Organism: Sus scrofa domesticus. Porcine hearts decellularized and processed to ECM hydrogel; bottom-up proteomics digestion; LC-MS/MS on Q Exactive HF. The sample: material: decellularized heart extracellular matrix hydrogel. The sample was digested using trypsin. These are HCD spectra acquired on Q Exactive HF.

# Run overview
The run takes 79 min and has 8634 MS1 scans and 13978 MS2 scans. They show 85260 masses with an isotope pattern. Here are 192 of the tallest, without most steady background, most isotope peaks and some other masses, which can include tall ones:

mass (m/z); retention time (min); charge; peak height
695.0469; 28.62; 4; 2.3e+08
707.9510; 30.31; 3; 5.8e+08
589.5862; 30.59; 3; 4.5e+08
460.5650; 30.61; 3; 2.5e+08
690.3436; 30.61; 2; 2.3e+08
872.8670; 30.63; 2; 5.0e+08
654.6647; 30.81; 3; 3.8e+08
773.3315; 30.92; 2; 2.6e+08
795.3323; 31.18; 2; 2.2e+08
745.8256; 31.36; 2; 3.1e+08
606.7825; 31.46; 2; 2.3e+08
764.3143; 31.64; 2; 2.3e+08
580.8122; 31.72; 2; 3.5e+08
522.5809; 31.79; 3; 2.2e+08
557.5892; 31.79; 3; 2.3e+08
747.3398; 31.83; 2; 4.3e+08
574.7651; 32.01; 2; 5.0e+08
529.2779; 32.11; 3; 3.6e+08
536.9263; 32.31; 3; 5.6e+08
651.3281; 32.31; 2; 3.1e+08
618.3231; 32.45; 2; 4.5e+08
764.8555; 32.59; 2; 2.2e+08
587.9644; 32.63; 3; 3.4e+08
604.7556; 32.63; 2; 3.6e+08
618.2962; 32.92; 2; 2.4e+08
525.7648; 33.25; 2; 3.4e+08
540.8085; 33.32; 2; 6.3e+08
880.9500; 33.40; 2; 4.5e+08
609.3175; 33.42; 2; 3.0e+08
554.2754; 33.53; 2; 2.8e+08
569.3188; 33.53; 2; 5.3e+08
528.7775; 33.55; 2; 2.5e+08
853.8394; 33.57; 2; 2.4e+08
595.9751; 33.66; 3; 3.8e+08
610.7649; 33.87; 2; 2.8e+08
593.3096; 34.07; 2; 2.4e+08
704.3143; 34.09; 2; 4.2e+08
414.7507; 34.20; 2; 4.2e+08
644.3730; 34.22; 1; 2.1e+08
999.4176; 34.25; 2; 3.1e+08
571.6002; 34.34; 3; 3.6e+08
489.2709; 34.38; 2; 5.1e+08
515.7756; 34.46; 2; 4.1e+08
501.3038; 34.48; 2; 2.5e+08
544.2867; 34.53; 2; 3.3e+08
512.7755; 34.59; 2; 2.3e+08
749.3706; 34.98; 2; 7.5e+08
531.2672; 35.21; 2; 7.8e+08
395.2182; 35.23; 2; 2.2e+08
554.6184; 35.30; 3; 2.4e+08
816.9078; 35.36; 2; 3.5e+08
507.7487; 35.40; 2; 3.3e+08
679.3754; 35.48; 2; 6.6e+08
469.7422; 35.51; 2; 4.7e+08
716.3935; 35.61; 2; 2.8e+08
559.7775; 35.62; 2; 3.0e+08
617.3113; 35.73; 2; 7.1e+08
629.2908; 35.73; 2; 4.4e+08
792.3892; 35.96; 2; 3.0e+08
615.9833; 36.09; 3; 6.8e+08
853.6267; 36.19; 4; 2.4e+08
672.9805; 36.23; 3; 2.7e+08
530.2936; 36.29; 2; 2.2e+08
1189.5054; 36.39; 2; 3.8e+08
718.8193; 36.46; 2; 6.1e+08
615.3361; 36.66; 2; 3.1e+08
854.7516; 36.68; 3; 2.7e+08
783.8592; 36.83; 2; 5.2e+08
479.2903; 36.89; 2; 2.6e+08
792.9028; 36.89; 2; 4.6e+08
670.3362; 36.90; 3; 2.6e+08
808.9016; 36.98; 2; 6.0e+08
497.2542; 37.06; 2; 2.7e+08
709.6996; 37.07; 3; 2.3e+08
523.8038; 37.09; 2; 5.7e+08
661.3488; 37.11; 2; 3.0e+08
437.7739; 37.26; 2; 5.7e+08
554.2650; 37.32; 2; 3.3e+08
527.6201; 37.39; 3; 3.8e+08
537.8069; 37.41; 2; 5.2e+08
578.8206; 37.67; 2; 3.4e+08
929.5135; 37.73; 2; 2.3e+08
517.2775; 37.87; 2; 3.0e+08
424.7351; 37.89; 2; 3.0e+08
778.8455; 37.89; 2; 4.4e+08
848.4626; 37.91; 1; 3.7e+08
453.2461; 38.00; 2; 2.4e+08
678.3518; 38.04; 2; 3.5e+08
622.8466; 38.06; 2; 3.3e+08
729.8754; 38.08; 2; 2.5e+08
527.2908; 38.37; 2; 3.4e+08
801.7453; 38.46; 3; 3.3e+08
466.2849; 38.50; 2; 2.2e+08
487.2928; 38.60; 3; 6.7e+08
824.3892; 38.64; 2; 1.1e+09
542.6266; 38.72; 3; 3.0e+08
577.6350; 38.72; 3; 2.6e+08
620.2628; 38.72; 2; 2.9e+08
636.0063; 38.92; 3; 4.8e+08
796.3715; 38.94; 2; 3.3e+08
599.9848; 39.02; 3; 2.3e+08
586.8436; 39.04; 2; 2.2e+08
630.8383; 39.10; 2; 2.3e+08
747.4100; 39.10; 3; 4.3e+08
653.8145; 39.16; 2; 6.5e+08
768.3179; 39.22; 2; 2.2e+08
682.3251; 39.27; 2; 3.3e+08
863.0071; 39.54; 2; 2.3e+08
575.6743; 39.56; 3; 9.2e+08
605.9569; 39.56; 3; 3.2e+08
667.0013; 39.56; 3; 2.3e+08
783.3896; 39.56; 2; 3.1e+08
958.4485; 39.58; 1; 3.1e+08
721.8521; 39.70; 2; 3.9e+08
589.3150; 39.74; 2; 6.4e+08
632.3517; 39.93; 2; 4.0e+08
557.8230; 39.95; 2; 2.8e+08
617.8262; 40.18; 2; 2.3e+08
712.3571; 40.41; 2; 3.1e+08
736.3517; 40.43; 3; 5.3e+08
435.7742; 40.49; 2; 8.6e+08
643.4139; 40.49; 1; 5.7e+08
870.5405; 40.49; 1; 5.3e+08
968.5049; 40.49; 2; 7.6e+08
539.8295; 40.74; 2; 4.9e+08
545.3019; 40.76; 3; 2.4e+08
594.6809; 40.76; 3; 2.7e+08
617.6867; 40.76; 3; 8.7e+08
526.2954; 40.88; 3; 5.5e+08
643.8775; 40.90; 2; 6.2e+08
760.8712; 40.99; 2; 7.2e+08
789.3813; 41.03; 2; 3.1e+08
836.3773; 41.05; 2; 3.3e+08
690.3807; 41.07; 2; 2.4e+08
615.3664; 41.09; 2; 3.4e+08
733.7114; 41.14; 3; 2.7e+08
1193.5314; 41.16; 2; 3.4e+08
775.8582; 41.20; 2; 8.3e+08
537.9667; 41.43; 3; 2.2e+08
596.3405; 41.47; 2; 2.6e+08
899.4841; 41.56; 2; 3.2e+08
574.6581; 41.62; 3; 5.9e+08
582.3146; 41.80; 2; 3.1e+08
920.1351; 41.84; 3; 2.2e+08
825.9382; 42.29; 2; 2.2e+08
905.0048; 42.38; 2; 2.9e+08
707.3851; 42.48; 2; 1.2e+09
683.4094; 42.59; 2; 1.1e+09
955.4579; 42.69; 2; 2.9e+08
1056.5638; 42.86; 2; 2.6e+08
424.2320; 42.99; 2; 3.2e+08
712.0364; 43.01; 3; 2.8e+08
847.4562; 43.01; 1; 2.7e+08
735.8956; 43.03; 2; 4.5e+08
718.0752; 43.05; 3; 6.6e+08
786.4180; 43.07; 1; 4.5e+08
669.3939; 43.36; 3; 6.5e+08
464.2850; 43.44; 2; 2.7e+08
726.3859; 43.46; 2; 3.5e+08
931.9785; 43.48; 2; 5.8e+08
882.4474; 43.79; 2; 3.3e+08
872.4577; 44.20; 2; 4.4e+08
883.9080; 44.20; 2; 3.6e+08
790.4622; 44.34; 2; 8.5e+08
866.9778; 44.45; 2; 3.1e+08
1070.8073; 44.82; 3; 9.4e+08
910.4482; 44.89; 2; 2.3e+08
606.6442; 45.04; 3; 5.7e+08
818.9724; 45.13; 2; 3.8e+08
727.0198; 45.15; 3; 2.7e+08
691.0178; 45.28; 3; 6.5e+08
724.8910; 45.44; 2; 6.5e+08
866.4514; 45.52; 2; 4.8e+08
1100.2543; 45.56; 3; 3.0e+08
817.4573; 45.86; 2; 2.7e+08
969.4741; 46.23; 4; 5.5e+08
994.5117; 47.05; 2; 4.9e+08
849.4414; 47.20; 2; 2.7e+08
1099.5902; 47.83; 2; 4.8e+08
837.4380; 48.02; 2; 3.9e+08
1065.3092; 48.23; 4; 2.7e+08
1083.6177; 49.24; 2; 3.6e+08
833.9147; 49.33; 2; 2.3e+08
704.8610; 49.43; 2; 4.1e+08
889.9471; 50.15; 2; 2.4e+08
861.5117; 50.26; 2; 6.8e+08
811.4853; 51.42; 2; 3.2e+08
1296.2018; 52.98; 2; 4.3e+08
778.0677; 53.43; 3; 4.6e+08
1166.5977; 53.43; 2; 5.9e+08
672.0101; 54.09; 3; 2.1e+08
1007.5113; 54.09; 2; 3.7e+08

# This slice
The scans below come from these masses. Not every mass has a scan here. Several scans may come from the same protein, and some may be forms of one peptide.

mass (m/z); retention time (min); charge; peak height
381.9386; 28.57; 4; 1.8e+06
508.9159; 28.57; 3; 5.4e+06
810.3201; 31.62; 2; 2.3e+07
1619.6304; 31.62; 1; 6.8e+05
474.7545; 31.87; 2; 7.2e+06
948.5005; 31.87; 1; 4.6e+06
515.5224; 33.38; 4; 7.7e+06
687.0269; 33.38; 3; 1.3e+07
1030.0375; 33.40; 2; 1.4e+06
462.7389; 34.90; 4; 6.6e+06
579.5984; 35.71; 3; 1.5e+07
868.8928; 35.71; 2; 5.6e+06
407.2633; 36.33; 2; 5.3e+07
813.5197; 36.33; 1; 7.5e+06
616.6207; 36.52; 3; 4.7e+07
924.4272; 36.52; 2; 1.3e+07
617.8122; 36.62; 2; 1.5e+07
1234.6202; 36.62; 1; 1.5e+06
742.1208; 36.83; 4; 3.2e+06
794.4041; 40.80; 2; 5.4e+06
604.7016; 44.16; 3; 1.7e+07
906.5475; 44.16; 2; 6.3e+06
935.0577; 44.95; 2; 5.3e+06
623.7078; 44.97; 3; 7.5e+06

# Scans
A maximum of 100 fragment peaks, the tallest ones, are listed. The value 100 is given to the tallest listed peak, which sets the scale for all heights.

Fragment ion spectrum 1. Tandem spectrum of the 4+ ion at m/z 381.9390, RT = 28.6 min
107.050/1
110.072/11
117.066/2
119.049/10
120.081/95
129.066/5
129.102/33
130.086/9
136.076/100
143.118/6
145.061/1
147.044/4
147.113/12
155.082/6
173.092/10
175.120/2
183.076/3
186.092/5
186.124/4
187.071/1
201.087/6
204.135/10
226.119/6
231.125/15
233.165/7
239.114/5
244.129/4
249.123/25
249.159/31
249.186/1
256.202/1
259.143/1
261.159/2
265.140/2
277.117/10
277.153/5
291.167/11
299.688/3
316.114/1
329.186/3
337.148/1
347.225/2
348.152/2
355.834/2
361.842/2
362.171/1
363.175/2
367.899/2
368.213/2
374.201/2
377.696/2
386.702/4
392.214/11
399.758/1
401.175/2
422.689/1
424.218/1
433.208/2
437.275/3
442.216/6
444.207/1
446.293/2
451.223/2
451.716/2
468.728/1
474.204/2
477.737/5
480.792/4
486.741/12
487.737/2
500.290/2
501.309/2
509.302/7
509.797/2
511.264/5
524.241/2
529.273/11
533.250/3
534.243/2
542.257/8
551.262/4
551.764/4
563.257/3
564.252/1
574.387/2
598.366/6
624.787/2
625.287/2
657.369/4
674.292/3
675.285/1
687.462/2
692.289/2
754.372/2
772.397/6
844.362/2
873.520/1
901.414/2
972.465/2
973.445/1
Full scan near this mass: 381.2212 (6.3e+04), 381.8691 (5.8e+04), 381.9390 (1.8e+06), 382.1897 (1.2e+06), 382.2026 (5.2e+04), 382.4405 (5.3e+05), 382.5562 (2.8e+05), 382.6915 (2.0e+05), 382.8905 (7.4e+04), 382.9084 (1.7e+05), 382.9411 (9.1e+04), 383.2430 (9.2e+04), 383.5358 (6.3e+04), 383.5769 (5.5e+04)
Fragment assignments: imm(H) = 110.072, internal-SG-CO = 117.066, imm(F) = 120.081, y1-H2O = 129.102, y1-NH3 = 130.086, imm(Y) = 136.076, internal-SG = 145.061, y1 = 147.113, internal-EA-CO = 173.092, internal-EA-H2O = 183.076, y2-H2O = 186.124, internal-EA = 201.087, y2 = 204.135, internal-IF-CO = 233.165, internal-HT = 239.114, internal-DK = 244.129, internal-FE-CO = 249.123, a2 = 249.159, b2-H2O = 259.143, internal-IF = 261.159, y5 2+ = 265.140, internal-FE = 277.117, b2 = 277.153, y3 = 291.167, internal-AED = 316.114, y6 2+ = 329.186, y4-H2O = 374.201, y7-H2O 2+ = 377.696, y7 2+ = 386.702, y4 = 392.214, b3 = 424.218, y8-H2O 2+ = 442.216, internal-AEDK = 444.207, y8 2+ = 451.223, y9-H2O 2+ = 477.737, y9 2+ = 486.741, y5-H2O = 511.264, y5 = 529.273, y10-H2O 2+ = 542.257, y10 2+ = 551.262, y10 2+ 13C = 551.764, y6 = 657.369, y7 = 772.397
Plausible peptides:
1. YIFEAEDKHTSGK (prob. 0.99)
Source protein: Titin (A0A8D0P1X1)

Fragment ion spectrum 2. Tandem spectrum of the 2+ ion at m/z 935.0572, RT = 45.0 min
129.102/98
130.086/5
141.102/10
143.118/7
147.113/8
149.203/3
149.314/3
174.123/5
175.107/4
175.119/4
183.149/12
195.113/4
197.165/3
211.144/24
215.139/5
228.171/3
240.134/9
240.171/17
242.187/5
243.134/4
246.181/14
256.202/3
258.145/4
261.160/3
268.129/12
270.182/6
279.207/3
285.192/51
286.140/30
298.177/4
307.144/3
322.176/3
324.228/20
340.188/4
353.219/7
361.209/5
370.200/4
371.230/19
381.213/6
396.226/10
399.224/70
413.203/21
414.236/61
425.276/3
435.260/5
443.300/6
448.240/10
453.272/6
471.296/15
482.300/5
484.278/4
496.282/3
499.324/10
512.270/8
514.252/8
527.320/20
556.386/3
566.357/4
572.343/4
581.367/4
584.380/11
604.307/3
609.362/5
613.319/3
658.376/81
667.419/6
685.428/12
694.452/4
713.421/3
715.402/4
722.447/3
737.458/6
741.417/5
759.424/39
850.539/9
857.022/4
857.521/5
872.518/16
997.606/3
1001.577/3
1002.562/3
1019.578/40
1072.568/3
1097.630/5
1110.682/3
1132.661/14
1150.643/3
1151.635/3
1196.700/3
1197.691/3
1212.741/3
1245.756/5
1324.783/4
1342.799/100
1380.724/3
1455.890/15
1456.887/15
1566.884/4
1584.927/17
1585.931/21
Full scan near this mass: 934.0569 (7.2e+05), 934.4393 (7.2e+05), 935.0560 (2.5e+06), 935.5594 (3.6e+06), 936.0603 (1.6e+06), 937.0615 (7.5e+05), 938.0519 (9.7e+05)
Fragment assignments: a1 = 129.102, y1-NH3 = 130.086, y1 = 147.113, internal-LP-CO = 183.149, internal-LP = 211.144, internal-IT = 215.139, y2-H2O = 228.171, internal-KE-H2O = 240.134, internal-EL = 243.134, y2 = 246.181, internal-KE = 258.145, internal-IF = 261.160, b2 = 285.192, internal-PLS = 298.177, internal-ELP-H2O = 322.176, internal-LPL = 324.228, internal-ELP = 340.188, internal-KEL-H2O = 353.219, y3 = 361.209, internal-KEL = 371.230, b3-H2O = 396.226, internal-TPLS = 399.224, internal-PLSD = 413.203, b3 = 414.236, internal-ITPL = 425.276, y4 = 448.240, internal-ELPL = 453.272, internal-PLIF = 471.296, a4 = 499.324, internal-PLSDV = 512.270, b4 = 527.320, internal-PLIFI = 584.380, y6 = 658.376, internal-PLIFIT = 685.428, b6 = 737.458, y7-H2O = 741.417, y7 = 759.424, b7 = 850.539, y15 2+ = 857.022, y15 2+ 13C = 857.521, y8 = 872.518, b8 = 997.606, y9-H2O = 1001.577, y9 = 1019.578, y10 = 1132.661, y11 = 1245.756, y12-H2O = 1324.783, y12 = 1342.799, y13 = 1455.890, y13 13C = 1456.887, y14 = 1584.927, y14 13C = 1585.931
Plausible peptides:
1. [+57.0215]-VKELPLIFITPLSDVK (prob. 0.90)
Source protein: Titin (A0A8D0P1X1)

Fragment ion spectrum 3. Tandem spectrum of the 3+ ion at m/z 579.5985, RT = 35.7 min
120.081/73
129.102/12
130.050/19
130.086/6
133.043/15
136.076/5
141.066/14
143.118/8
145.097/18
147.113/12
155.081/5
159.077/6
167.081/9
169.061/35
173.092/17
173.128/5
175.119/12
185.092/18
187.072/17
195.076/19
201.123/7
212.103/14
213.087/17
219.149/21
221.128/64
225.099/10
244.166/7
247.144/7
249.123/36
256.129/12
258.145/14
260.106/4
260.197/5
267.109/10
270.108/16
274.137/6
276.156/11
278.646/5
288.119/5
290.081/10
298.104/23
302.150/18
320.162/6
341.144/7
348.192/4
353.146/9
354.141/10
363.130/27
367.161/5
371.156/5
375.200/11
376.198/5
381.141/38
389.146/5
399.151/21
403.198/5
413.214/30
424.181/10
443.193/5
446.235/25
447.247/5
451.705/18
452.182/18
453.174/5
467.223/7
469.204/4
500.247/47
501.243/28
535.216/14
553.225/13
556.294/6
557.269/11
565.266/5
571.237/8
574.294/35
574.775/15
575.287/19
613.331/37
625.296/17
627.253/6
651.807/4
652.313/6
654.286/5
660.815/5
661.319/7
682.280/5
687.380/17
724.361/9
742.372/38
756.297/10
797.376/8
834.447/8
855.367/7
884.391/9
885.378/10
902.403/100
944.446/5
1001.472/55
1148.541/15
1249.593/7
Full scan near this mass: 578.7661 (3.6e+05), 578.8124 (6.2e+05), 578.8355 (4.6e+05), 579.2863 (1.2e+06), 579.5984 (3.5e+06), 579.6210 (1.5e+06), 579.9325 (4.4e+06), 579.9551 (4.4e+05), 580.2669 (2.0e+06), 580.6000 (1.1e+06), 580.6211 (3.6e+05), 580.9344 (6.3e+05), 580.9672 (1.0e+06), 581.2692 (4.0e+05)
Fragment assignments: imm(F) = 120.081, y1-H2O = 129.102, y1-NH3 = 130.086, imm(C(cam)) = 133.043, internal-TA-CO = 145.097, y1 = 147.113, internal-TA-H2O = 155.081, a2 = 159.077, b2-H2O = 169.061, internal-TA = 173.092, internal-LS-CO = 173.128, b2 = 187.072, internal-LS = 201.123, internal-FV-CO = 219.149, internal-TF-CO = 221.128, internal-SH = 225.099, internal-FV = 247.144, internal-TF = 249.123, internal-TAT-H2O = 256.129, y2-H2O = 258.145, internal-VC[+57.0215] = 260.106, internal-HE = 267.109, internal-TAT = 274.137, y2 = 276.156, a3 = 288.119, internal-C[+57.0215]E = 290.081, b3-H2O = 298.104, internal-ATF-H2O = 302.150, internal-ATF = 320.162, internal-TFV = 348.192, internal-SHE = 354.141, internal-VC[+57.0215]E = 389.146, b4-H2O = 399.151, y3 = 413.214, y7-NH3 2+ = 443.193, y7 2+ = 451.705, internal-ELSH = 467.223, y4 = 500.247, y8 2+ = 501.243, b6-H2O = 571.237, y9 2+ = 574.775, y5 = 613.331, y10 2+ = 625.296, y11-H2O 2+ = 651.807, y11-H2O 2+ 13C = 652.313, y11 2+ = 660.815, y11 2+ 13C = 661.319, y6-H2O = 724.361, y6 = 742.372, y7-H2O = 884.391, y7-NH3 = 885.378, y7 = 902.403, y8 = 1001.472, y9 = 1148.541, y10 = 1249.593
Plausible peptides:
1. EGETATFVC[+57.0215]ELSHEK (prob. 0.99)
Source protein: Titin (A0A8D0P1X1)

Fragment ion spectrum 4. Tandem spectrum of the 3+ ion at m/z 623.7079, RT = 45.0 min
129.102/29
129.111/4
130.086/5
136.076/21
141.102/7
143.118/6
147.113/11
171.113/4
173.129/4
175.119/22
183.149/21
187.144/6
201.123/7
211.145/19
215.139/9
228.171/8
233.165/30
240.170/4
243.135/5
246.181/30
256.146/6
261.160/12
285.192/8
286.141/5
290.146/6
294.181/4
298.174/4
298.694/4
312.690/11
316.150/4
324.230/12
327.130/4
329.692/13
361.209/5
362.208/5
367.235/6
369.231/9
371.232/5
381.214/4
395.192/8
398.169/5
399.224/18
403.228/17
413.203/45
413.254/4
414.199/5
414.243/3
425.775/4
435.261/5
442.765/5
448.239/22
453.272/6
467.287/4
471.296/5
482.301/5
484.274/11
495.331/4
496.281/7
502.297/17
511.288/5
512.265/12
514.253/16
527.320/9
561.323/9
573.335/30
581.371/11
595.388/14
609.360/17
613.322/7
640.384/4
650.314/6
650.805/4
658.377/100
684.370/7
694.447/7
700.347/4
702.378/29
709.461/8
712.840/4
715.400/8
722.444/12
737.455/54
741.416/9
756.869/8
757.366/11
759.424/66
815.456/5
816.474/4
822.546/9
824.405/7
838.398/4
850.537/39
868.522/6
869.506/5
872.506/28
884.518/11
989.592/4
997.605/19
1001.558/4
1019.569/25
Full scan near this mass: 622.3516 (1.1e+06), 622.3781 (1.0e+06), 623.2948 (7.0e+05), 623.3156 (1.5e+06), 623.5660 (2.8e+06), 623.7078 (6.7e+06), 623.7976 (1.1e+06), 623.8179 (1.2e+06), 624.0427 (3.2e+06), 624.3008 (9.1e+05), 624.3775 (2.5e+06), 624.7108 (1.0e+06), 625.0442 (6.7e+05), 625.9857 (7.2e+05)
The same neutral mass as scan 2, at another charge and at about the same time. The peaks in common include scan 2's y1, y2, y3, y4, y6, y7, y8 and y9.
Fragment assignments: a1 = 129.102, y1-NH3 = 130.086, y1 = 147.113, internal-LS-CO = 173.129, internal-LP-CO = 183.149, internal-IT-CO = 187.144, internal-LS = 201.123, internal-LP = 211.145, internal-IT = 215.139, y2-H2O = 228.171, internal-IF-CO = 233.165, internal-EL = 243.135, y2 = 246.181, internal-IF = 261.160, b2 = 285.192, internal-PLS = 298.174, b5 2+ = 312.690, internal-LSD = 316.150, internal-LPL = 324.230, y6 2+ = 329.692, y3 = 361.209, internal-FIT = 362.208, b6 2+ = 369.231, internal-KEL = 371.232, internal-TPLS = 399.224, internal-PLSD = 413.203, b7 2+ = 425.775, y4 = 448.239, internal-ELPL = 453.272, internal-PLIF = 471.296, b4 = 527.320, y5 = 561.323, y6 = 658.377, a6 = 709.461, b6 = 737.455, y7-H2O = 741.416, y7 = 759.424, a7 = 822.546, b7 = 850.537, y8 = 872.506, b8 = 997.605, y9-H2O = 1001.558, y9 = 1019.569
Plausible peptides:
1. [+57.0215]-VKELPLIFITPLSDVK (prob. 0.60)
2. VK[+57.0215]ELPLIFITPLSDVK (prob. 0.05)
The site of the modification is ambiguous.
Source protein: Titin (A0A8D0P1X1), if the peptide is right

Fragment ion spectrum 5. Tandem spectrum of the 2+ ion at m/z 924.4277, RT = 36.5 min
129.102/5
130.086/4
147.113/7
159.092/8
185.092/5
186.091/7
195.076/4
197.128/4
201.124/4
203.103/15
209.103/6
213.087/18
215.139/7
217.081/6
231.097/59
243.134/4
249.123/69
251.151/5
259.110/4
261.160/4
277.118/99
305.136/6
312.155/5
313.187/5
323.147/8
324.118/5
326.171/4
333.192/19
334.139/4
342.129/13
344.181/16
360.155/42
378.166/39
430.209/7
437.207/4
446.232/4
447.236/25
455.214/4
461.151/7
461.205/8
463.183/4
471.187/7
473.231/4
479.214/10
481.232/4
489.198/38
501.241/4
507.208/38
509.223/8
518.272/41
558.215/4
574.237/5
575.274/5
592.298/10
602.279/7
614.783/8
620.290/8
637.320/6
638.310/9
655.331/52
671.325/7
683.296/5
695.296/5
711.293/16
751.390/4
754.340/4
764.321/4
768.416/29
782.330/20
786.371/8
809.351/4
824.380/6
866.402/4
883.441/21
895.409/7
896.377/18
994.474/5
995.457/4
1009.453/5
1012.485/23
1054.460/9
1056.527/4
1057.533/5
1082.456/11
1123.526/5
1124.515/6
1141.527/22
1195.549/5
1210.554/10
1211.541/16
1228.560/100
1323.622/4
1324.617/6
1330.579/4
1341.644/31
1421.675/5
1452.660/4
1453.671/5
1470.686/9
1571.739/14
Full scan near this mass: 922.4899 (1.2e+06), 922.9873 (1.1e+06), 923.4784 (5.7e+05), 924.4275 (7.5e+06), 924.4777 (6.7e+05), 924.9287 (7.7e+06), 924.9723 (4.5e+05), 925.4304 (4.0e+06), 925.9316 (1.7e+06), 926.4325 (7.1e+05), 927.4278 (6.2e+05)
Fragment assignments: y1-H2O = 129.102, y1-NH3 = 130.086, y1 = 147.113, imm(W) = 159.092, internal-IS = 201.124, internal-ET-CO = 203.103, internal-HA = 209.103, internal-ET-H2O = 213.087, internal-EI-CO = 215.139, internal-SE = 217.081, internal-ET = 231.097, internal-EI = 243.134, a2 = 249.123, internal-IH = 251.151, b2-H2O = 259.110, b2 = 277.118, internal-HAN = 323.147, internal-TEI-H2O = 326.171, y2 = 333.192, internal-TEI = 344.181, b3-H2O = 360.155, b3 = 378.166, y3-NH3 = 430.209, y3 = 447.236, internal-SEED = 461.151, a4 = 479.214, b4-H2O = 489.198, y4-NH3 = 501.241, b4 = 507.208, internal-HANW = 509.223, y4 = 518.272, a5 = 592.298, b5-H2O = 602.279, y10 2+ = 614.783, b5 = 620.290, y5-NH3 = 638.310, y5 = 655.331, y11 2+ = 671.325, y6-NH3 = 751.390, y6 = 768.416, y13 2+ = 786.371, y7 = 883.441, y8-H2O = 994.474, y8-NH3 = 995.457, y8 = 1012.485, y9-H2O = 1123.526, y9 = 1141.527, y10-H2O = 1210.554, y10-NH3 = 1211.541, y10 = 1228.560, y11-H2O = 1323.622, y11-NH3 = 1324.617, b11 = 1330.579, y11 = 1341.644, y12-NH3 = 1453.671, y12 = 1470.686, y13 = 1571.739
Plausible peptides:
1. FETEISEEDIHANWK (prob. 0.99)
Source protein: Titin (A0A8D0P1X1)

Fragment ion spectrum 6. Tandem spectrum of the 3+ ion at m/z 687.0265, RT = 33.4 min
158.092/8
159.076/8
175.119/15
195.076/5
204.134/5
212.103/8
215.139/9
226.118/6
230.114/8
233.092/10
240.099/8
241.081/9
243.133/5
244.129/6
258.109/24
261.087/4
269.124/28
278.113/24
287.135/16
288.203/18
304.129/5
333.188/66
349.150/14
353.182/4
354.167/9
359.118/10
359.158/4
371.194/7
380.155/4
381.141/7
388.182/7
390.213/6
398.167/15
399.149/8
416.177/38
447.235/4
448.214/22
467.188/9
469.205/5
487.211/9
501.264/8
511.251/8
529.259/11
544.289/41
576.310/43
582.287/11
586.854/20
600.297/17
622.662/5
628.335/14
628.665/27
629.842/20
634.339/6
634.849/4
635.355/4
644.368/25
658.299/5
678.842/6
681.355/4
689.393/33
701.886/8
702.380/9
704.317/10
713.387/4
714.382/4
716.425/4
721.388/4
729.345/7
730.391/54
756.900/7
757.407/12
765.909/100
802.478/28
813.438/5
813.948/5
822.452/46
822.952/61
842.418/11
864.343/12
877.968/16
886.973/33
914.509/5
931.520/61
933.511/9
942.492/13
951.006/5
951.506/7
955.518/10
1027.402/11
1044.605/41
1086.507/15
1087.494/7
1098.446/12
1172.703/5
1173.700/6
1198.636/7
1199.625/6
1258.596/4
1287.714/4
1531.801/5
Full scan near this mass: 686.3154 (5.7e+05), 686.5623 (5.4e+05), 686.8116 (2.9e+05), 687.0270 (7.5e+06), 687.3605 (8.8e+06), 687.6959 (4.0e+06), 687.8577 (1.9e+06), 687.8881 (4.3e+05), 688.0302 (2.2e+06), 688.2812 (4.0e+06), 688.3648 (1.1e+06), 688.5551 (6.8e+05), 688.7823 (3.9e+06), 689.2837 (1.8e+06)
Fragment assignments: y1-NH3 = 158.092, b2 = 159.076, y1 = 175.119, internal-TQ-H2O = 212.103, internal-EI-CO = 215.139, internal-TQ = 230.114, internal-QE-H2O = 240.099, internal-EI = 243.133, internal-DK = 244.129, internal-QE = 258.109, b3-H2O = 269.124, b3 = 287.135, y3 = 333.188, internal-QEI-H2O = 353.182, internal-AGDD = 359.118, internal-TQE = 359.158, internal-QEI = 371.194, a4 = 388.182, b4-H2O = 398.167, b4-NH3 = 399.149, b4 = 416.177, y4 = 448.214, a5 = 501.264, b5-H2O = 511.251, b5 = 529.259, y5 = 576.310, b6-H2O = 582.287, y10 2+ = 586.854, b6 = 600.297, y17 3+ = 634.339, y11-H2O 2+ = 635.355, y11 2+ = 644.368, prec-NH3 3+ = 681.355, y6 = 689.393, y12 2+ = 701.886, y13-H2O 2+ = 721.388, y13 2+ = 730.391, y14-H2O 2+ = 756.900, y14-H2O 2+ 13C = 757.407, y14 2+ = 765.909, y7 = 802.478, y15 2+ = 822.452, y15 2+ 13C = 822.952, y16-H2O 2+ = 877.968, y16 2+ = 886.973, y8 = 931.520, y17-NH3 2+ = 942.492, y17 2+ = 951.006, y17 2+ 13C = 951.506, y9 = 1044.605, y10 = 1172.703, y10 13C = 1173.700
Plausible peptides:
1. GTQEIAGDDKIELIKDGTR (prob. 0.99)
Source protein: Titin (A0A8D0P1X1)

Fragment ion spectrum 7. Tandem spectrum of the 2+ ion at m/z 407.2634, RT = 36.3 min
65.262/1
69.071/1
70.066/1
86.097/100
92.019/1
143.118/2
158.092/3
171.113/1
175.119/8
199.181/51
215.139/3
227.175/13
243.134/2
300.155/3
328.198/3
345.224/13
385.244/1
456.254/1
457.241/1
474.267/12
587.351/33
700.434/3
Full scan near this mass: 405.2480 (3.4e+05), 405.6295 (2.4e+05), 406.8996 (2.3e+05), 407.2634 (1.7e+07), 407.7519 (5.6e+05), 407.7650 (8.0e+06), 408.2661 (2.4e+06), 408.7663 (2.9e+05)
Fragment assignments: imm(L/I) = 86.097, internal-GI-CO = 143.118, y1-NH3 = 158.092, internal-GI = 171.113, y1 = 175.119, a2 = 199.181, internal-IE-CO = 215.139, b2 = 227.175, internal-IE = 243.134, internal-IEG = 300.155, y3-NH3 = 328.198, y3 = 345.224, y4-H2O = 456.254, y4-NH3 = 457.241, y4 = 474.267, y5 = 587.351, y6 = 700.434
Plausible peptides:
1. LIIEGIR (prob. 0.98)
Source protein: Titin (A0A8D0P1X1)

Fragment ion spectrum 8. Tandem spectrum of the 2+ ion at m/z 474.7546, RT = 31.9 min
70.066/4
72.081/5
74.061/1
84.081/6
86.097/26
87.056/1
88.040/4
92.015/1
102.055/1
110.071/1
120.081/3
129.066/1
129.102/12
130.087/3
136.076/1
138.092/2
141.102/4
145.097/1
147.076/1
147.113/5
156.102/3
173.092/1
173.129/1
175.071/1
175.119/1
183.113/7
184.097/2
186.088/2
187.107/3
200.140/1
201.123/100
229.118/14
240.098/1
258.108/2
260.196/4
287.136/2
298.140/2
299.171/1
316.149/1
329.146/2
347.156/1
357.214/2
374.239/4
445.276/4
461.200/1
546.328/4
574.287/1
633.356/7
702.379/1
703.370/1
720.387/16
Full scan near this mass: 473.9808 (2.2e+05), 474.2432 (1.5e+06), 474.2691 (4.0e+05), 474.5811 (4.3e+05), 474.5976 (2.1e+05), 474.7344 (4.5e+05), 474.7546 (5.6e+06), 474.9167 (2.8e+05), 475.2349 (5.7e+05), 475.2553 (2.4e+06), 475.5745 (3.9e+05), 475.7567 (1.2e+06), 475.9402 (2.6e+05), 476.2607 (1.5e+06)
Fragment assignments: imm(T) = 74.061, imm(K-NH3) = 84.081, imm(L/I) = 86.097, imm(N) = 87.056, a1 = 88.040, y1-H2O = 129.102, y1-NH3 = 130.087, internal-TA-CO = 145.097, internal-SS-CO = 147.076, y1 = 147.113, internal-TA = 173.092, internal-SS = 175.071, internal-AN = 186.088, a2 = 201.123, b2 = 229.118, y2 = 260.196, internal-TAN = 287.136, b3-H2O = 298.140, internal-ANL = 299.171, b3 = 316.149, internal-SSTA = 347.156, y3-NH3 = 357.214, y3 = 374.239, y4 = 445.276, y5 = 546.328, y6 = 633.356, y7-H2O = 702.379, y7 = 720.387
Plausible peptides:
1. DLSSTANLK (prob. 0.99)
Source protein: Titin (A0A8D0P1X1)

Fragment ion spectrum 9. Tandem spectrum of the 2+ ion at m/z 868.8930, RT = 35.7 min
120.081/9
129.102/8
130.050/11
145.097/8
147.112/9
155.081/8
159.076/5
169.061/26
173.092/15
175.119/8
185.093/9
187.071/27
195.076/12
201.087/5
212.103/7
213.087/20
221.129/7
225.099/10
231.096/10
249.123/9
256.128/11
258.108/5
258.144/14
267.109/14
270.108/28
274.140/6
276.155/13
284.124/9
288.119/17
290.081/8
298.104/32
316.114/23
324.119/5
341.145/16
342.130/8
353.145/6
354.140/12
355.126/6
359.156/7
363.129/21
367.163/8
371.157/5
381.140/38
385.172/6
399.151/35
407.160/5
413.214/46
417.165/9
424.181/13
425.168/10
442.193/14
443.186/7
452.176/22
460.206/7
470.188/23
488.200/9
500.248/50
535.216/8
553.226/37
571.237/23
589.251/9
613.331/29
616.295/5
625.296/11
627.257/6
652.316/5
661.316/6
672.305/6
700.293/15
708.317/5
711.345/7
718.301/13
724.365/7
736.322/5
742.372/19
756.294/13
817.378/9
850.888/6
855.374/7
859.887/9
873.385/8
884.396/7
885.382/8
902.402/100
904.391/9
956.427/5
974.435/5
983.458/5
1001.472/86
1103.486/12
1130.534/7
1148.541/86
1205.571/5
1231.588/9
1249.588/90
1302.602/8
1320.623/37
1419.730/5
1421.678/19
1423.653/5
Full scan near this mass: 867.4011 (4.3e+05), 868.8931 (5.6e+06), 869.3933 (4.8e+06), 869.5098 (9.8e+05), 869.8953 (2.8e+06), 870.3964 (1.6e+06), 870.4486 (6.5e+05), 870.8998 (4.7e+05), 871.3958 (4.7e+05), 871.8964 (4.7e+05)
The same neutral mass as scan 3, in a different charge state and at about the same time. Shared peaks include that scan's y4, y5, y6, y7, y8, y9, y10 and y10 2+.
Fragment assignments: imm(F) = 120.081, y1-H2O = 129.102, internal-TA-CO = 145.097, y1 = 147.112, internal-TA-H2O = 155.081, a2 = 159.076, b2-H2O = 169.061, internal-TA = 173.092, b2 = 187.071, internal-ET-H2O = 213.087, internal-TF-CO = 221.129, internal-SH = 225.099, internal-ET = 231.096, internal-TF = 249.123, internal-TAT-H2O = 256.128, y2-H2O = 258.144, internal-HE = 267.109, internal-TAT = 274.140, y2 = 276.155, a3 = 288.119, internal-C[+57.0215]E = 290.081, b3-H2O = 298.104, b3 = 316.114, internal-SHE = 354.140, internal-GETA = 359.156, b4-H2O = 399.151, y3 = 413.214, b4 = 417.165, y7-NH3 2+ = 443.186, a5 = 460.206, b5-H2O = 470.188, b5 = 488.200, y4 = 500.248, b6-H2O = 571.237, b6 = 589.251, y5 = 613.331, y10-H2O 2+ = 616.295, y10 2+ = 625.296, a7 = 708.317, y12 2+ = 711.345, b7-H2O = 718.301, y6-H2O = 724.365, b7 = 736.322, y6 = 742.372, b8-H2O = 817.378, prec-H2O 2+ = 859.887, y7-H2O = 884.396, y7-NH3 = 885.382, y7 = 902.402, y8-H2O = 983.458, y8 = 1001.472, y9-H2O = 1130.534, y9 = 1148.541, y10-H2O = 1231.588, y10 = 1249.588, y11-H2O = 1302.602, y11 = 1320.623, y12 = 1421.678
Plausible peptides:
1. EGETATFVC[+57.0215]ELSHEK (prob. 0.99)
Source protein: Titin (A0A8D0P1X1)

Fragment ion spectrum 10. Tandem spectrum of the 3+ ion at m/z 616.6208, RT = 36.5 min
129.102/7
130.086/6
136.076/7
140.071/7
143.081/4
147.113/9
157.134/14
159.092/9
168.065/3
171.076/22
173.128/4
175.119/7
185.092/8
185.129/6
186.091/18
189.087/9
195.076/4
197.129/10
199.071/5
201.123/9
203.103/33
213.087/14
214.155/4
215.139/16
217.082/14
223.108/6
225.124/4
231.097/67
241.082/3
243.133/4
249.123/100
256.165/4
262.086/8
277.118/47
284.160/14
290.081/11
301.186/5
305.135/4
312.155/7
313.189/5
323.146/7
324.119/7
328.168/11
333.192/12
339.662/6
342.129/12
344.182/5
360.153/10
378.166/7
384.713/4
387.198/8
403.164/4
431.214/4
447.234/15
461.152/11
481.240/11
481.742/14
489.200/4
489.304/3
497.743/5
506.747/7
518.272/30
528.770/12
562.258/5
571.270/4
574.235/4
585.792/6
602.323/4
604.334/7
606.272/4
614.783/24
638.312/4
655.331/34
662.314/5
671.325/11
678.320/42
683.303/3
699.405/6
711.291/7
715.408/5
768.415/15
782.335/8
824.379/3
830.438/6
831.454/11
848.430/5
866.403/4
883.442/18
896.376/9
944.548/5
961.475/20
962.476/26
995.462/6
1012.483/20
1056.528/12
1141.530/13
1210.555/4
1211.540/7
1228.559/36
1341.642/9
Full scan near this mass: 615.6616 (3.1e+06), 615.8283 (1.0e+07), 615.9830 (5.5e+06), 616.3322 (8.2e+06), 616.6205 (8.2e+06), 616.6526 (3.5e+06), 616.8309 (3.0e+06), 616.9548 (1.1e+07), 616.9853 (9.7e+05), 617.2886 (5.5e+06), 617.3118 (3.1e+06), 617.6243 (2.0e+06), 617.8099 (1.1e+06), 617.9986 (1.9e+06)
The same neutral mass as scan 5, in a different charge state and at about the same time. The peaks in common include scan 5's y6, y7, y8, y9, y10, y10 2+, y11 and y11 2+.
Fragment assignments: y1-H2O = 129.102, y1-NH3 = 130.086, y1 = 147.113, imm(W) = 159.092, internal-IS-CO = 173.128, internal-SE-CO = 189.087, internal-SE-H2O = 199.071, internal-IS = 201.123, internal-ET-CO = 203.103, internal-ET-H2O = 213.087, internal-EI-CO = 215.139, internal-SE = 217.082, internal-EI-H2O = 225.124, internal-ET = 231.097, internal-EI = 243.133, a2 = 249.123, b2 = 277.118, internal-HAN = 323.146, y5 2+ = 328.168, y2 = 333.192, internal-TEI = 344.182, b3-H2O = 360.153, b3 = 378.166, y6 2+ = 384.713, internal-TEIS = 431.214, y3 = 447.234, internal-SEED = 461.152, b4-H2O = 489.200, y8-H2O 2+ = 497.743, y8 2+ = 506.747, y4 = 518.272, y9-H2O 2+ = 562.258, y9 2+ = 571.270, y10-NH3 2+ = 606.272, y10 2+ = 614.783, y5 = 655.331, y11-H2O 2+ = 662.314, y11 2+ = 671.325, y6 = 768.415, y7 = 883.442, y8-NH3 = 995.462, y8 = 1012.483, y9 = 1141.530, y10-H2O = 1210.555, y10-NH3 = 1211.540, y10 = 1228.559, y11 = 1341.642
Plausible peptides:
1. FETEISEEDIHANWK (prob. 0.99)
Source protein: Titin (A0A8D0P1X1)
Probable second peptide in the scan: AIQISYNPEDLSKPDR/3 at m/z 615.98, with y1 = 175.119, b2 = 185.129, b3 = 313.189, y3 = 387.198, y5 = 602.323, y6 = 715.408, y7 = 830.438, y9 = 1056.528

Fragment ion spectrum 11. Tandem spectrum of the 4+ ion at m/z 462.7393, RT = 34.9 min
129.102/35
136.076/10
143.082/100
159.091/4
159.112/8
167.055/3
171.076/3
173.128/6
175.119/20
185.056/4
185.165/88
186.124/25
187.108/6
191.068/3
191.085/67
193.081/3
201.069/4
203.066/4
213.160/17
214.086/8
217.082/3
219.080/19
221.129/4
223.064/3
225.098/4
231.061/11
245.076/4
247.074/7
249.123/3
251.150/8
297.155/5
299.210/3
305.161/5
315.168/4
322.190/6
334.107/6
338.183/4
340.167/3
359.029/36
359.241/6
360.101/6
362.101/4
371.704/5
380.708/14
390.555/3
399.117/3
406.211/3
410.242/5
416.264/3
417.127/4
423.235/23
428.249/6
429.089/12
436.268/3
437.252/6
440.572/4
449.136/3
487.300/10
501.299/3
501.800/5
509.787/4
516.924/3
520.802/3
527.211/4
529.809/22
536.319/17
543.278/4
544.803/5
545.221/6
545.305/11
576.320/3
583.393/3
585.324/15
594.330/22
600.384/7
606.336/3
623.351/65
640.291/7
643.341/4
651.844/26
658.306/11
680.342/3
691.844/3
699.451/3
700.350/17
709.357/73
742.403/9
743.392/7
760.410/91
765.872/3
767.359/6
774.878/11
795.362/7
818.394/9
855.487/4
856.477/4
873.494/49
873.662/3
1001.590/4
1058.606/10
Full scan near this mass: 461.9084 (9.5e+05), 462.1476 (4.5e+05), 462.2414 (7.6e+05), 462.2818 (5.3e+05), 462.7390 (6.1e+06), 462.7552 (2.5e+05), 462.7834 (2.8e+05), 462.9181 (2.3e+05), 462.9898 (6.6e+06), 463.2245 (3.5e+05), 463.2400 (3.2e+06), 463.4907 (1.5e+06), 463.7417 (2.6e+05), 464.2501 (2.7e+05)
Fragment assignments: internal-VS-CO = 159.112, y1 = 175.119, a2 = 185.165, internal-GK = 186.124, internal-VS = 187.108, internal-SM-CO = 191.085, internal-SM-H2O = 201.069, internal-DD-CO = 203.066, b2 = 213.160, internal-DE-CO = 217.082, internal-SM = 219.080, internal-TF-CO = 221.129, internal-HS = 225.098, internal-DD = 231.061, internal-DE = 245.076, internal-MD = 247.074, internal-TF = 249.123, internal-IH = 251.150, internal-EGK-H2O = 297.155, internal-GKI = 299.210, y2-NH3 = 305.161, internal-EGK = 315.168, y2 = 322.190, internal-SMD = 334.107, internal-IHS = 338.183, internal-DDE = 360.101, internal-MDD = 362.101, y6-H2O 2+ = 371.704, y6 2+ = 380.708, y3-NH3 = 406.211, internal-DDEG = 417.127, y3 = 423.235, y7-H2O 2+ = 428.249, internal-GKIH = 436.268, y7 2+ = 437.252, internal-SMDD = 449.136, y8 2+ = 501.299, y13 3+ = 516.924, y9-H2O 2+ = 520.802, y9 2+ = 529.809, y4 = 536.319, y10-H2O 2+ = 585.324, y10 2+ = 594.330, y5 = 623.351, y11 2+ = 651.844, y12-H2O 2+ = 700.350, y12 2+ = 709.357, y6-H2O = 742.403, y6 = 760.410, y13-H2O 2+ = 765.872, y13 2+ = 774.878, y14 2+ = 818.394, y7-H2O = 855.487, y7 = 873.494, y8 = 1001.590, y9 = 1058.606
Plausible peptides:
1. LVSMDDEGKIHSITFR (prob. 0.99)
Source protein: Titin (A0A8D0P1X1)

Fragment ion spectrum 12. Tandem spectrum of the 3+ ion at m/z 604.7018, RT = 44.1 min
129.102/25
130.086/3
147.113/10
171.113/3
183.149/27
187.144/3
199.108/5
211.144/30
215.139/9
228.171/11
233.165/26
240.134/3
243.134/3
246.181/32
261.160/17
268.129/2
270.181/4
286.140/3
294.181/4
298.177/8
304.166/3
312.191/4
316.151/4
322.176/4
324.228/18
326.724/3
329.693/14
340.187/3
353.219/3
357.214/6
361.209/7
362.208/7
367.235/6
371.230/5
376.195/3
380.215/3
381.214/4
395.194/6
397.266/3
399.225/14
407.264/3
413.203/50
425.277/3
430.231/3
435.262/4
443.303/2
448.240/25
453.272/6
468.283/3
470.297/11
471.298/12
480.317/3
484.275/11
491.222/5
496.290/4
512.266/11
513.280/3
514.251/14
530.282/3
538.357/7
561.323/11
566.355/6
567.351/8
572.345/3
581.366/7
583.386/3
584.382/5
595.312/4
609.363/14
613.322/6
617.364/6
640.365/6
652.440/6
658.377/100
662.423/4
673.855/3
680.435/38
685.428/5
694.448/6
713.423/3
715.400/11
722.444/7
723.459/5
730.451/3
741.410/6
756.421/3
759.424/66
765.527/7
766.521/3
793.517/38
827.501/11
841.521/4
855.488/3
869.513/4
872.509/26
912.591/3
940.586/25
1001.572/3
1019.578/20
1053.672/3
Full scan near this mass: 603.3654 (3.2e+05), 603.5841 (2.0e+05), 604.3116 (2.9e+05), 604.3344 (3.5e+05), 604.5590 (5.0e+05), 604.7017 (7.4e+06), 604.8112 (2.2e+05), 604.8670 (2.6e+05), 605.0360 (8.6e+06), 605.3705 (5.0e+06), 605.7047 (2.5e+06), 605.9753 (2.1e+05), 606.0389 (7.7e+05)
Relative to scan 2, this peptide measures about 57.02 Da lighter. Shared peaks include that scan's y1, y2, y3, y4, y6, y7, y8 and y9. Moved by the same mass: scan 2's b2 to 228.171, b3 to 357.214, b4 to 470.297, b6 to 680.435, b7 to 793.517.
Fragment assignments: y1-H2O = 129.102, y1-NH3 = 130.086, y1 = 147.113, internal-TP-CO = 171.113, internal-IT-CO = 187.144, internal-TP = 199.108, b2-NH3 = 211.144, internal-IT = 215.139, b2 = 228.171, internal-IF-CO = 233.165, internal-EL = 243.134, y2 = 246.181, internal-IF = 261.160, internal-ITP-H2O = 294.181, internal-PLS = 298.177, internal-ITP = 312.191, internal-LSD = 316.151, internal-LPL = 324.228, y6 2+ = 329.693, b3-NH3 = 340.187, internal-KEL-H2O = 353.219, b3 = 357.214, y3 = 361.209, internal-FIT = 362.208, internal-KEL = 371.230, y7 2+ = 380.215, b7 2+ = 397.266, internal-TPLS = 399.225, internal-PLSD = 413.203, internal-ITPL = 425.277, y4-H2O = 430.231, y4 = 448.240, b4-NH3 = 453.272, internal-KELP = 468.283, b4 = 470.297, internal-PLIF = 471.298, y5 = 561.323, b5 = 567.351, internal-PLIFI = 584.382, y6-H2O = 640.365, a6 = 652.440, y6 = 658.377, b6-H2O = 662.423, b6 = 680.435, internal-PLIFIT = 685.428, y7-H2O = 741.410, y7 = 759.424, a7 = 765.527, b7 = 793.517, y8-NH3 = 855.488, y8 = 872.509, a8 = 912.591, b8 = 940.586, y9-H2O = 1001.572, y9 = 1019.578, b9 = 1053.672
Plausible peptides:
1. VKELPLIFITPLSDVK (prob. 0.99)
Source protein: Titin (A0A8D0P1X1)

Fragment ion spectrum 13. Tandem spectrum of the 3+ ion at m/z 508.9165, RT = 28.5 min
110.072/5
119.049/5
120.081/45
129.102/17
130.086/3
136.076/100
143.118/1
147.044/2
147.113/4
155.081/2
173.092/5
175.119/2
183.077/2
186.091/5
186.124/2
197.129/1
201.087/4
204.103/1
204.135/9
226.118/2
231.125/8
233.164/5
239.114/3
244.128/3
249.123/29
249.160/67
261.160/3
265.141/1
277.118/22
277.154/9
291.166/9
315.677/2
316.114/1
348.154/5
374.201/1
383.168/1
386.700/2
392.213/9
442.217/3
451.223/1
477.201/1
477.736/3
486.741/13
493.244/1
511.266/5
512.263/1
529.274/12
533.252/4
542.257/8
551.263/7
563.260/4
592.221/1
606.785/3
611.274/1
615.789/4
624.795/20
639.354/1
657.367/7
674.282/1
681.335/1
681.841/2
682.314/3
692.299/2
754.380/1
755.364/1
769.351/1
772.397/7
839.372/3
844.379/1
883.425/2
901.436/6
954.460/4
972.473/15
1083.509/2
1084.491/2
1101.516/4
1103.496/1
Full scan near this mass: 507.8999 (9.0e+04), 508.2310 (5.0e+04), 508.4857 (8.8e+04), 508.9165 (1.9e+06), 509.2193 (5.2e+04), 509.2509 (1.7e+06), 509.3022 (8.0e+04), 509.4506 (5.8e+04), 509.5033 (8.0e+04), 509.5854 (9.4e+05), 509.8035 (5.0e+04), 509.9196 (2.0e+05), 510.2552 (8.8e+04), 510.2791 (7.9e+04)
Same neutral mass as scan 1, at another charge and at about the same time. The peaks in common include that scan's y5, y5 2+, y6, y7, y7 2+, y8 2+, y9 2+ and y10 2+.
Fragment assignments: imm(H) = 110.072, imm(F) = 120.081, y1-H2O = 129.102, y1-NH3 = 130.086, imm(Y) = 136.076, y1 = 147.113, internal-EA-CO = 173.092, internal-EA-H2O = 183.077, y2-H2O = 186.124, internal-EA = 201.087, y2 = 204.135, internal-IF-CO = 233.164, internal-HT = 239.114, internal-DK = 244.128, internal-FE-CO = 249.123, a2 = 249.160, internal-IF = 261.160, y5 2+ = 265.141, internal-FE = 277.118, b2 = 277.154, y3 = 291.166, internal-AED = 316.114, internal-FEA = 348.154, y4-H2O = 374.201, internal-HTSG = 383.168, y7 2+ = 386.700, y4 = 392.213, y8-H2O 2+ = 442.217, y8 2+ = 451.223, y9-H2O 2+ = 477.736, y9 2+ = 486.741, y5-H2O = 511.266, y5 = 529.274, y10-H2O 2+ = 542.257, y10 2+ = 551.263, y11-H2O 2+ = 615.789, y11 2+ = 624.795, y6-H2O = 639.354, y6 = 657.367, y12 2+ = 681.335, y12 2+ 13C = 681.841, y7-H2O = 754.380, y7-NH3 = 755.364, y7 = 772.397, y8-H2O = 883.425, y8 = 901.436, y9-H2O = 954.460, y9 = 972.473, y10-H2O = 1083.509, y10-NH3 = 1084.491, y10 = 1101.516
Plausible peptides:
1. YIFEAEDKHTSGK (prob. 0.99)
Source protein: Titin (A0A8D0P1X1)

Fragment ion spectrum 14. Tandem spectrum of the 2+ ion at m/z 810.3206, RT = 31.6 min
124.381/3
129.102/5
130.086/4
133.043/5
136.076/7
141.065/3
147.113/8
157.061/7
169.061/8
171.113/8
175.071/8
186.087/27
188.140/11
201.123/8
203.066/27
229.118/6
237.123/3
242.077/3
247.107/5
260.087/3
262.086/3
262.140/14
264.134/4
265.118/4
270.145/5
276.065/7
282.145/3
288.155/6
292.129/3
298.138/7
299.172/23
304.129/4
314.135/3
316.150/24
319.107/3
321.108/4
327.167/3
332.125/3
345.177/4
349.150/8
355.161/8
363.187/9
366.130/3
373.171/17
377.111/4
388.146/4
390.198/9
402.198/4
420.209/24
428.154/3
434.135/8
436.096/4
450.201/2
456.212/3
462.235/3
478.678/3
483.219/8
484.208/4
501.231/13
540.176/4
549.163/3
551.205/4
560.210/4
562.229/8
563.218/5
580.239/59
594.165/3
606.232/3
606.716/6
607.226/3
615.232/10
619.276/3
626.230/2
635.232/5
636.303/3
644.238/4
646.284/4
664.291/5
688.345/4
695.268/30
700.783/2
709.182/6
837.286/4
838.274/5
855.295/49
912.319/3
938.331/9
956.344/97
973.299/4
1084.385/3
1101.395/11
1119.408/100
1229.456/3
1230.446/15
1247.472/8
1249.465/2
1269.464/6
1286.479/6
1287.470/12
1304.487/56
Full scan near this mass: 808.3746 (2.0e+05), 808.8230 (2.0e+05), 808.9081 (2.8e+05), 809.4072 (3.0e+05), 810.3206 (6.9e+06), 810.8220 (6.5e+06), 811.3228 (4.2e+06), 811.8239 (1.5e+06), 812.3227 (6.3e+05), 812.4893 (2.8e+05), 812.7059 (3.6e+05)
Fragment assignments: y1-H2O = 129.102, y1-NH3 = 130.086, imm(C(cam)) = 133.043, imm(Y) = 136.076, y1 = 147.113, internal-IG = 171.113, a2 = 175.071, internal-GQ = 186.087, internal-DI-CO = 201.123, b2 = 203.066, internal-DI = 229.118, internal-YT-CO = 237.123, internal-YT-H2O = 247.107, internal-TC[+57.0215] = 262.086, y2 = 262.140, internal-QY-CO = 264.134, internal-YT = 265.118, internal-C[+57.0215]D = 276.065, a3 = 288.155, internal-QY = 292.129, b3-H2O = 298.138, internal-IGQ = 299.172, b3 = 316.150, internal-C[+57.0215]GT = 319.107, y3-H2O = 345.177, internal-GQY = 349.150, b4-H2O = 355.161, y3 = 363.187, b4 = 373.171, internal-TC[+57.0215]D = 377.111, y4-H2O = 402.198, y4 = 420.209, y7 2+ = 428.154, internal-DC[+57.0215]GT = 434.135, internal-C[+57.0215]DC[+57.0215] = 436.096, internal-GQYT = 450.201, internal-IGQY = 462.235, y8 2+ = 478.678, b5-H2O = 483.219, b5-NH3 = 484.208, b5 = 501.231, internal-YTC[+57.0215]D = 540.176, y9-H2O 2+ = 551.205, y9 2+ = 560.210, y5-H2O = 562.229, y5-NH3 = 563.218, y5 = 580.239, y10-H2O 2+ = 615.232, a6 = 636.303, y11-NH3 2+ = 644.238, b6-H2O = 646.284, b6 = 664.291, y6 = 695.268, y12-NH3 2+ = 700.783, y7-H2O = 837.286, y7-NH3 = 838.274, y7 = 855.295, y8-H2O = 938.331, y8 = 956.344, y9-H2O = 1101.395, y9 = 1119.408, y10-H2O = 1229.456, y10-NH3 = 1230.446, y10 = 1247.472, y11-H2O = 1286.479, y11-NH3 = 1287.470, y11 = 1304.487
Plausible peptides:
1. SDIGQYTC[+57.0215]DC[+57.0215]GTDK (prob. 0.99)
Source protein: Titin (A0A8D0P1X1)

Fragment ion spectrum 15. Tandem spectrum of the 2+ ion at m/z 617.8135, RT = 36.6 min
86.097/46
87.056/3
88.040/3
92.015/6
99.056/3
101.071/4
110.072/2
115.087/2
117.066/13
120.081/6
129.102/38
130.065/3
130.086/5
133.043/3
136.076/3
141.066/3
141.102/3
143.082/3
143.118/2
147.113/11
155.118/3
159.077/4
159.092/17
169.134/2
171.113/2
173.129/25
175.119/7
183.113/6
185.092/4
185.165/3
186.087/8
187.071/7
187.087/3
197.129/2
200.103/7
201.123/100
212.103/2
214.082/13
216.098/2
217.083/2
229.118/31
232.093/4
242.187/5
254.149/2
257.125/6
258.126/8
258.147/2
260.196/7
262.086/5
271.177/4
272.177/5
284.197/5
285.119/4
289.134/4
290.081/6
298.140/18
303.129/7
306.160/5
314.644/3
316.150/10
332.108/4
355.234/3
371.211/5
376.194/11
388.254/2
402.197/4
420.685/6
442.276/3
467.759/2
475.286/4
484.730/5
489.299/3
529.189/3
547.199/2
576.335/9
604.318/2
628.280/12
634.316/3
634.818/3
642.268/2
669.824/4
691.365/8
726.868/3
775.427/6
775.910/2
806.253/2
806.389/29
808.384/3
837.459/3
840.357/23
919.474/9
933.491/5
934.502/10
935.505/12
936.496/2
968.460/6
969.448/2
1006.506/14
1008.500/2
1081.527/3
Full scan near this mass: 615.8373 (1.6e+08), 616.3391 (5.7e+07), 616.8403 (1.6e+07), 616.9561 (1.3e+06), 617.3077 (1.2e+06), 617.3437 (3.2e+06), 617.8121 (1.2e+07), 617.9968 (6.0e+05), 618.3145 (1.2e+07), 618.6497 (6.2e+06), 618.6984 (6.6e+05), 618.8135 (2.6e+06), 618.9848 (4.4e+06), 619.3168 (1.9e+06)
Fragment assignments: imm(L/I) = 86.097, a1 = 88.040, imm(Q) = 101.071, y1-H2O = 129.102, y1-NH3 = 130.086, y1 = 147.113, a2 = 201.123, internal-SQ = 216.098, internal-DT = 217.083, b2 = 229.118, y2-H2O = 242.187, y2 = 260.196, b3-H2O = 298.140, b3 = 316.150, internal-DDT = 332.108, y3 = 388.254, y4 = 475.286, y5 = 576.335, y6 = 691.365, y7 = 806.389, y8 = 919.474, y9 = 1006.506
Plausible peptides:
1. DLSIDDTSQIK (prob. 0.99)
Source protein: Titin (A0A8D0P1X1)

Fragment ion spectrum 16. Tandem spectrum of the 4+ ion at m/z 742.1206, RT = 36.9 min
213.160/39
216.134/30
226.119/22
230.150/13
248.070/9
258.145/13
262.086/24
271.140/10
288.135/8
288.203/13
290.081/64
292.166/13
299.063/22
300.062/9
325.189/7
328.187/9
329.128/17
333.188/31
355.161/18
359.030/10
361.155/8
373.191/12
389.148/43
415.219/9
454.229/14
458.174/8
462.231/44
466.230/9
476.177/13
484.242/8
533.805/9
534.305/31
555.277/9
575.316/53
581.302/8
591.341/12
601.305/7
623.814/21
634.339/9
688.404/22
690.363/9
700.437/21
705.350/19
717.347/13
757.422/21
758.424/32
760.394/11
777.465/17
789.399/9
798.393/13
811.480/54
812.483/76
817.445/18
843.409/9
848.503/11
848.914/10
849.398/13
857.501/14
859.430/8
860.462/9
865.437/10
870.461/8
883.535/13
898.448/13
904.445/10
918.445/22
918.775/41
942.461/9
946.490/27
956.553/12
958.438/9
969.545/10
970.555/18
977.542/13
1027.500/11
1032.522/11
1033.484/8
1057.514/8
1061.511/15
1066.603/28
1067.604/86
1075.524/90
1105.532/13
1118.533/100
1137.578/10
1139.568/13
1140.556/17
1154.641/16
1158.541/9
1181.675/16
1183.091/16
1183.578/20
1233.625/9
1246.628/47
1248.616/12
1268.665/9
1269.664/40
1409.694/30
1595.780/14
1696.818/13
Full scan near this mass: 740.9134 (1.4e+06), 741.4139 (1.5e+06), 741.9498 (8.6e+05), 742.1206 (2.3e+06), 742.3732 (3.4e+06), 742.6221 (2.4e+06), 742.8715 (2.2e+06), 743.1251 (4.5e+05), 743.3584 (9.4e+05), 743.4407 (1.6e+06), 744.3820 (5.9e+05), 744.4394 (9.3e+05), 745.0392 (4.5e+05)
Fragment assignments: b2 = 213.160, internal-PGA = 226.119, y3 = 333.188, internal-PGAE = 355.161, b3 = 373.191, internal-VC[+57.0215]E = 389.148, internal-PGAEV = 454.229, y4 = 462.231, internal-PGAEVT = 555.277, y5 = 575.316, b5 = 601.305, y11 2+ = 623.814, y6 = 688.404, y12 2+ = 705.350, y19 3+ = 717.347, y13 2+ = 798.393, y7 = 817.445, y14 2+ = 848.914, y15 2+ = 898.448, y24 3+ = 918.445, y24 3+ 13C = 918.775, y8 = 946.490, y9 = 1061.511, y19 2+ = 1075.524, y10 = 1118.533, y20 2+ = 1139.568, y21 2+ = 1183.091, y11 = 1246.628, b12 = 1269.664, y12 = 1409.694, y13 = 1595.780, y14 = 1696.818
Plausible peptides:
1. LVC[+57.0215]EVSKPGAEVTWYKGDEEIIETGR (prob. 0.99)
Source protein: Titin (A0A8D0P1X1)
Probable second peptide in the scan: VLDSPSAPVNLNVR/2 at m/z 740.91, with b3 = 328.187, b4 = 415.219, y7 = 811.480, y9 = 969.545, y10 = 1066.603, y12 = 1268.665

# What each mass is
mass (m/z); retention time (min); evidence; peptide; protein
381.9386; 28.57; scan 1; YIFEAEDKHTSGK; Titin (A0A8D0P1X1)
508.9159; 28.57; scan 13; YIFEAEDKHTSGK; Titin (A0A8D0P1X1)
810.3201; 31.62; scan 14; SDIGQYTC[+57.0215]DC[+57.0215]GTDK; Titin (A0A8D0P1X1)
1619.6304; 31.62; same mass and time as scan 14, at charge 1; SDIGQYTC[+57.0215]DC[+57.0215]GTDK; Titin (A0A8D0P1X1)
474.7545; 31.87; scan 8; DLSSTANLK; Titin (A0A8D0P1X1)
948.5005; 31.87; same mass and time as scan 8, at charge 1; DLSSTANLK; Titin (A0A8D0P1X1)
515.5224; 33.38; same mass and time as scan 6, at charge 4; GTQEIAGDDKIELIKDGTR; Titin (A0A8D0P1X1)
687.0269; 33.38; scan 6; GTQEIAGDDKIELIKDGTR; Titin (A0A8D0P1X1)
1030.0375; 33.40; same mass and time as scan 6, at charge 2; GTQEIAGDDKIELIKDGTR; Titin (A0A8D0P1X1)
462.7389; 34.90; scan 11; LVSMDDEGKIHSITFR; Titin (A0A8D0P1X1)
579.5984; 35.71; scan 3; EGETATFVC[+57.0215]ELSHEK; Titin (A0A8D0P1X1)
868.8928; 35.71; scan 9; EGETATFVC[+57.0215]ELSHEK; Titin (A0A8D0P1X1)
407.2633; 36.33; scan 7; LIIEGIR; Titin (A0A8D0P1X1)
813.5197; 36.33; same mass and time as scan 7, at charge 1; LIIEGIR; Titin (A0A8D0P1X1)
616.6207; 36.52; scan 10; FETEISEEDIHANWK; Titin (A0A8D0P1X1)
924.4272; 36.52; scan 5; FETEISEEDIHANWK; Titin (A0A8D0P1X1)
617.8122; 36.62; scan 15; DLSIDDTSQIK; Titin (A0A8D0P1X1)
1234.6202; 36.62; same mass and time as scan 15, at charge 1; DLSIDDTSQIK; Titin (A0A8D0P1X1)
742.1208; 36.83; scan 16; LVC[+57.0215]EVSKPGAEVTWYKGDEEIIETGR; Titin (A0A8D0P1X1)
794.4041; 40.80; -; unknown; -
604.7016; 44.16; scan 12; VKELPLIFITPLSDVK; Titin (A0A8D0P1X1)
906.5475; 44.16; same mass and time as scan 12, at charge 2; VKELPLIFITPLSDVK; Titin (A0A8D0P1X1)
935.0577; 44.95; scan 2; [+57.0215]-VKELPLIFITPLSDVK; Titin (A0A8D0P1X1)
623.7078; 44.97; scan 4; [+57.0215]-VKELPLIFITPLSDVK (uncertain); Titin (A0A8D0P1X1), if the peptide is right

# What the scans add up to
- Scans 1, 2, 3, 5, 6, 7, 8, 9, 10, 11, 12, 13, 14, 15 and 16: 11 peptides of Titin (A0A8D0P1X1). These scans cover residues 5195-5209, 5257-5265, 5443-5458, 5483-5501, 5517-5536, 5581-5607, 5690-5703, 5734-5748 and 6090-6115 of its 27034 residues. Scan 4 may belong here too.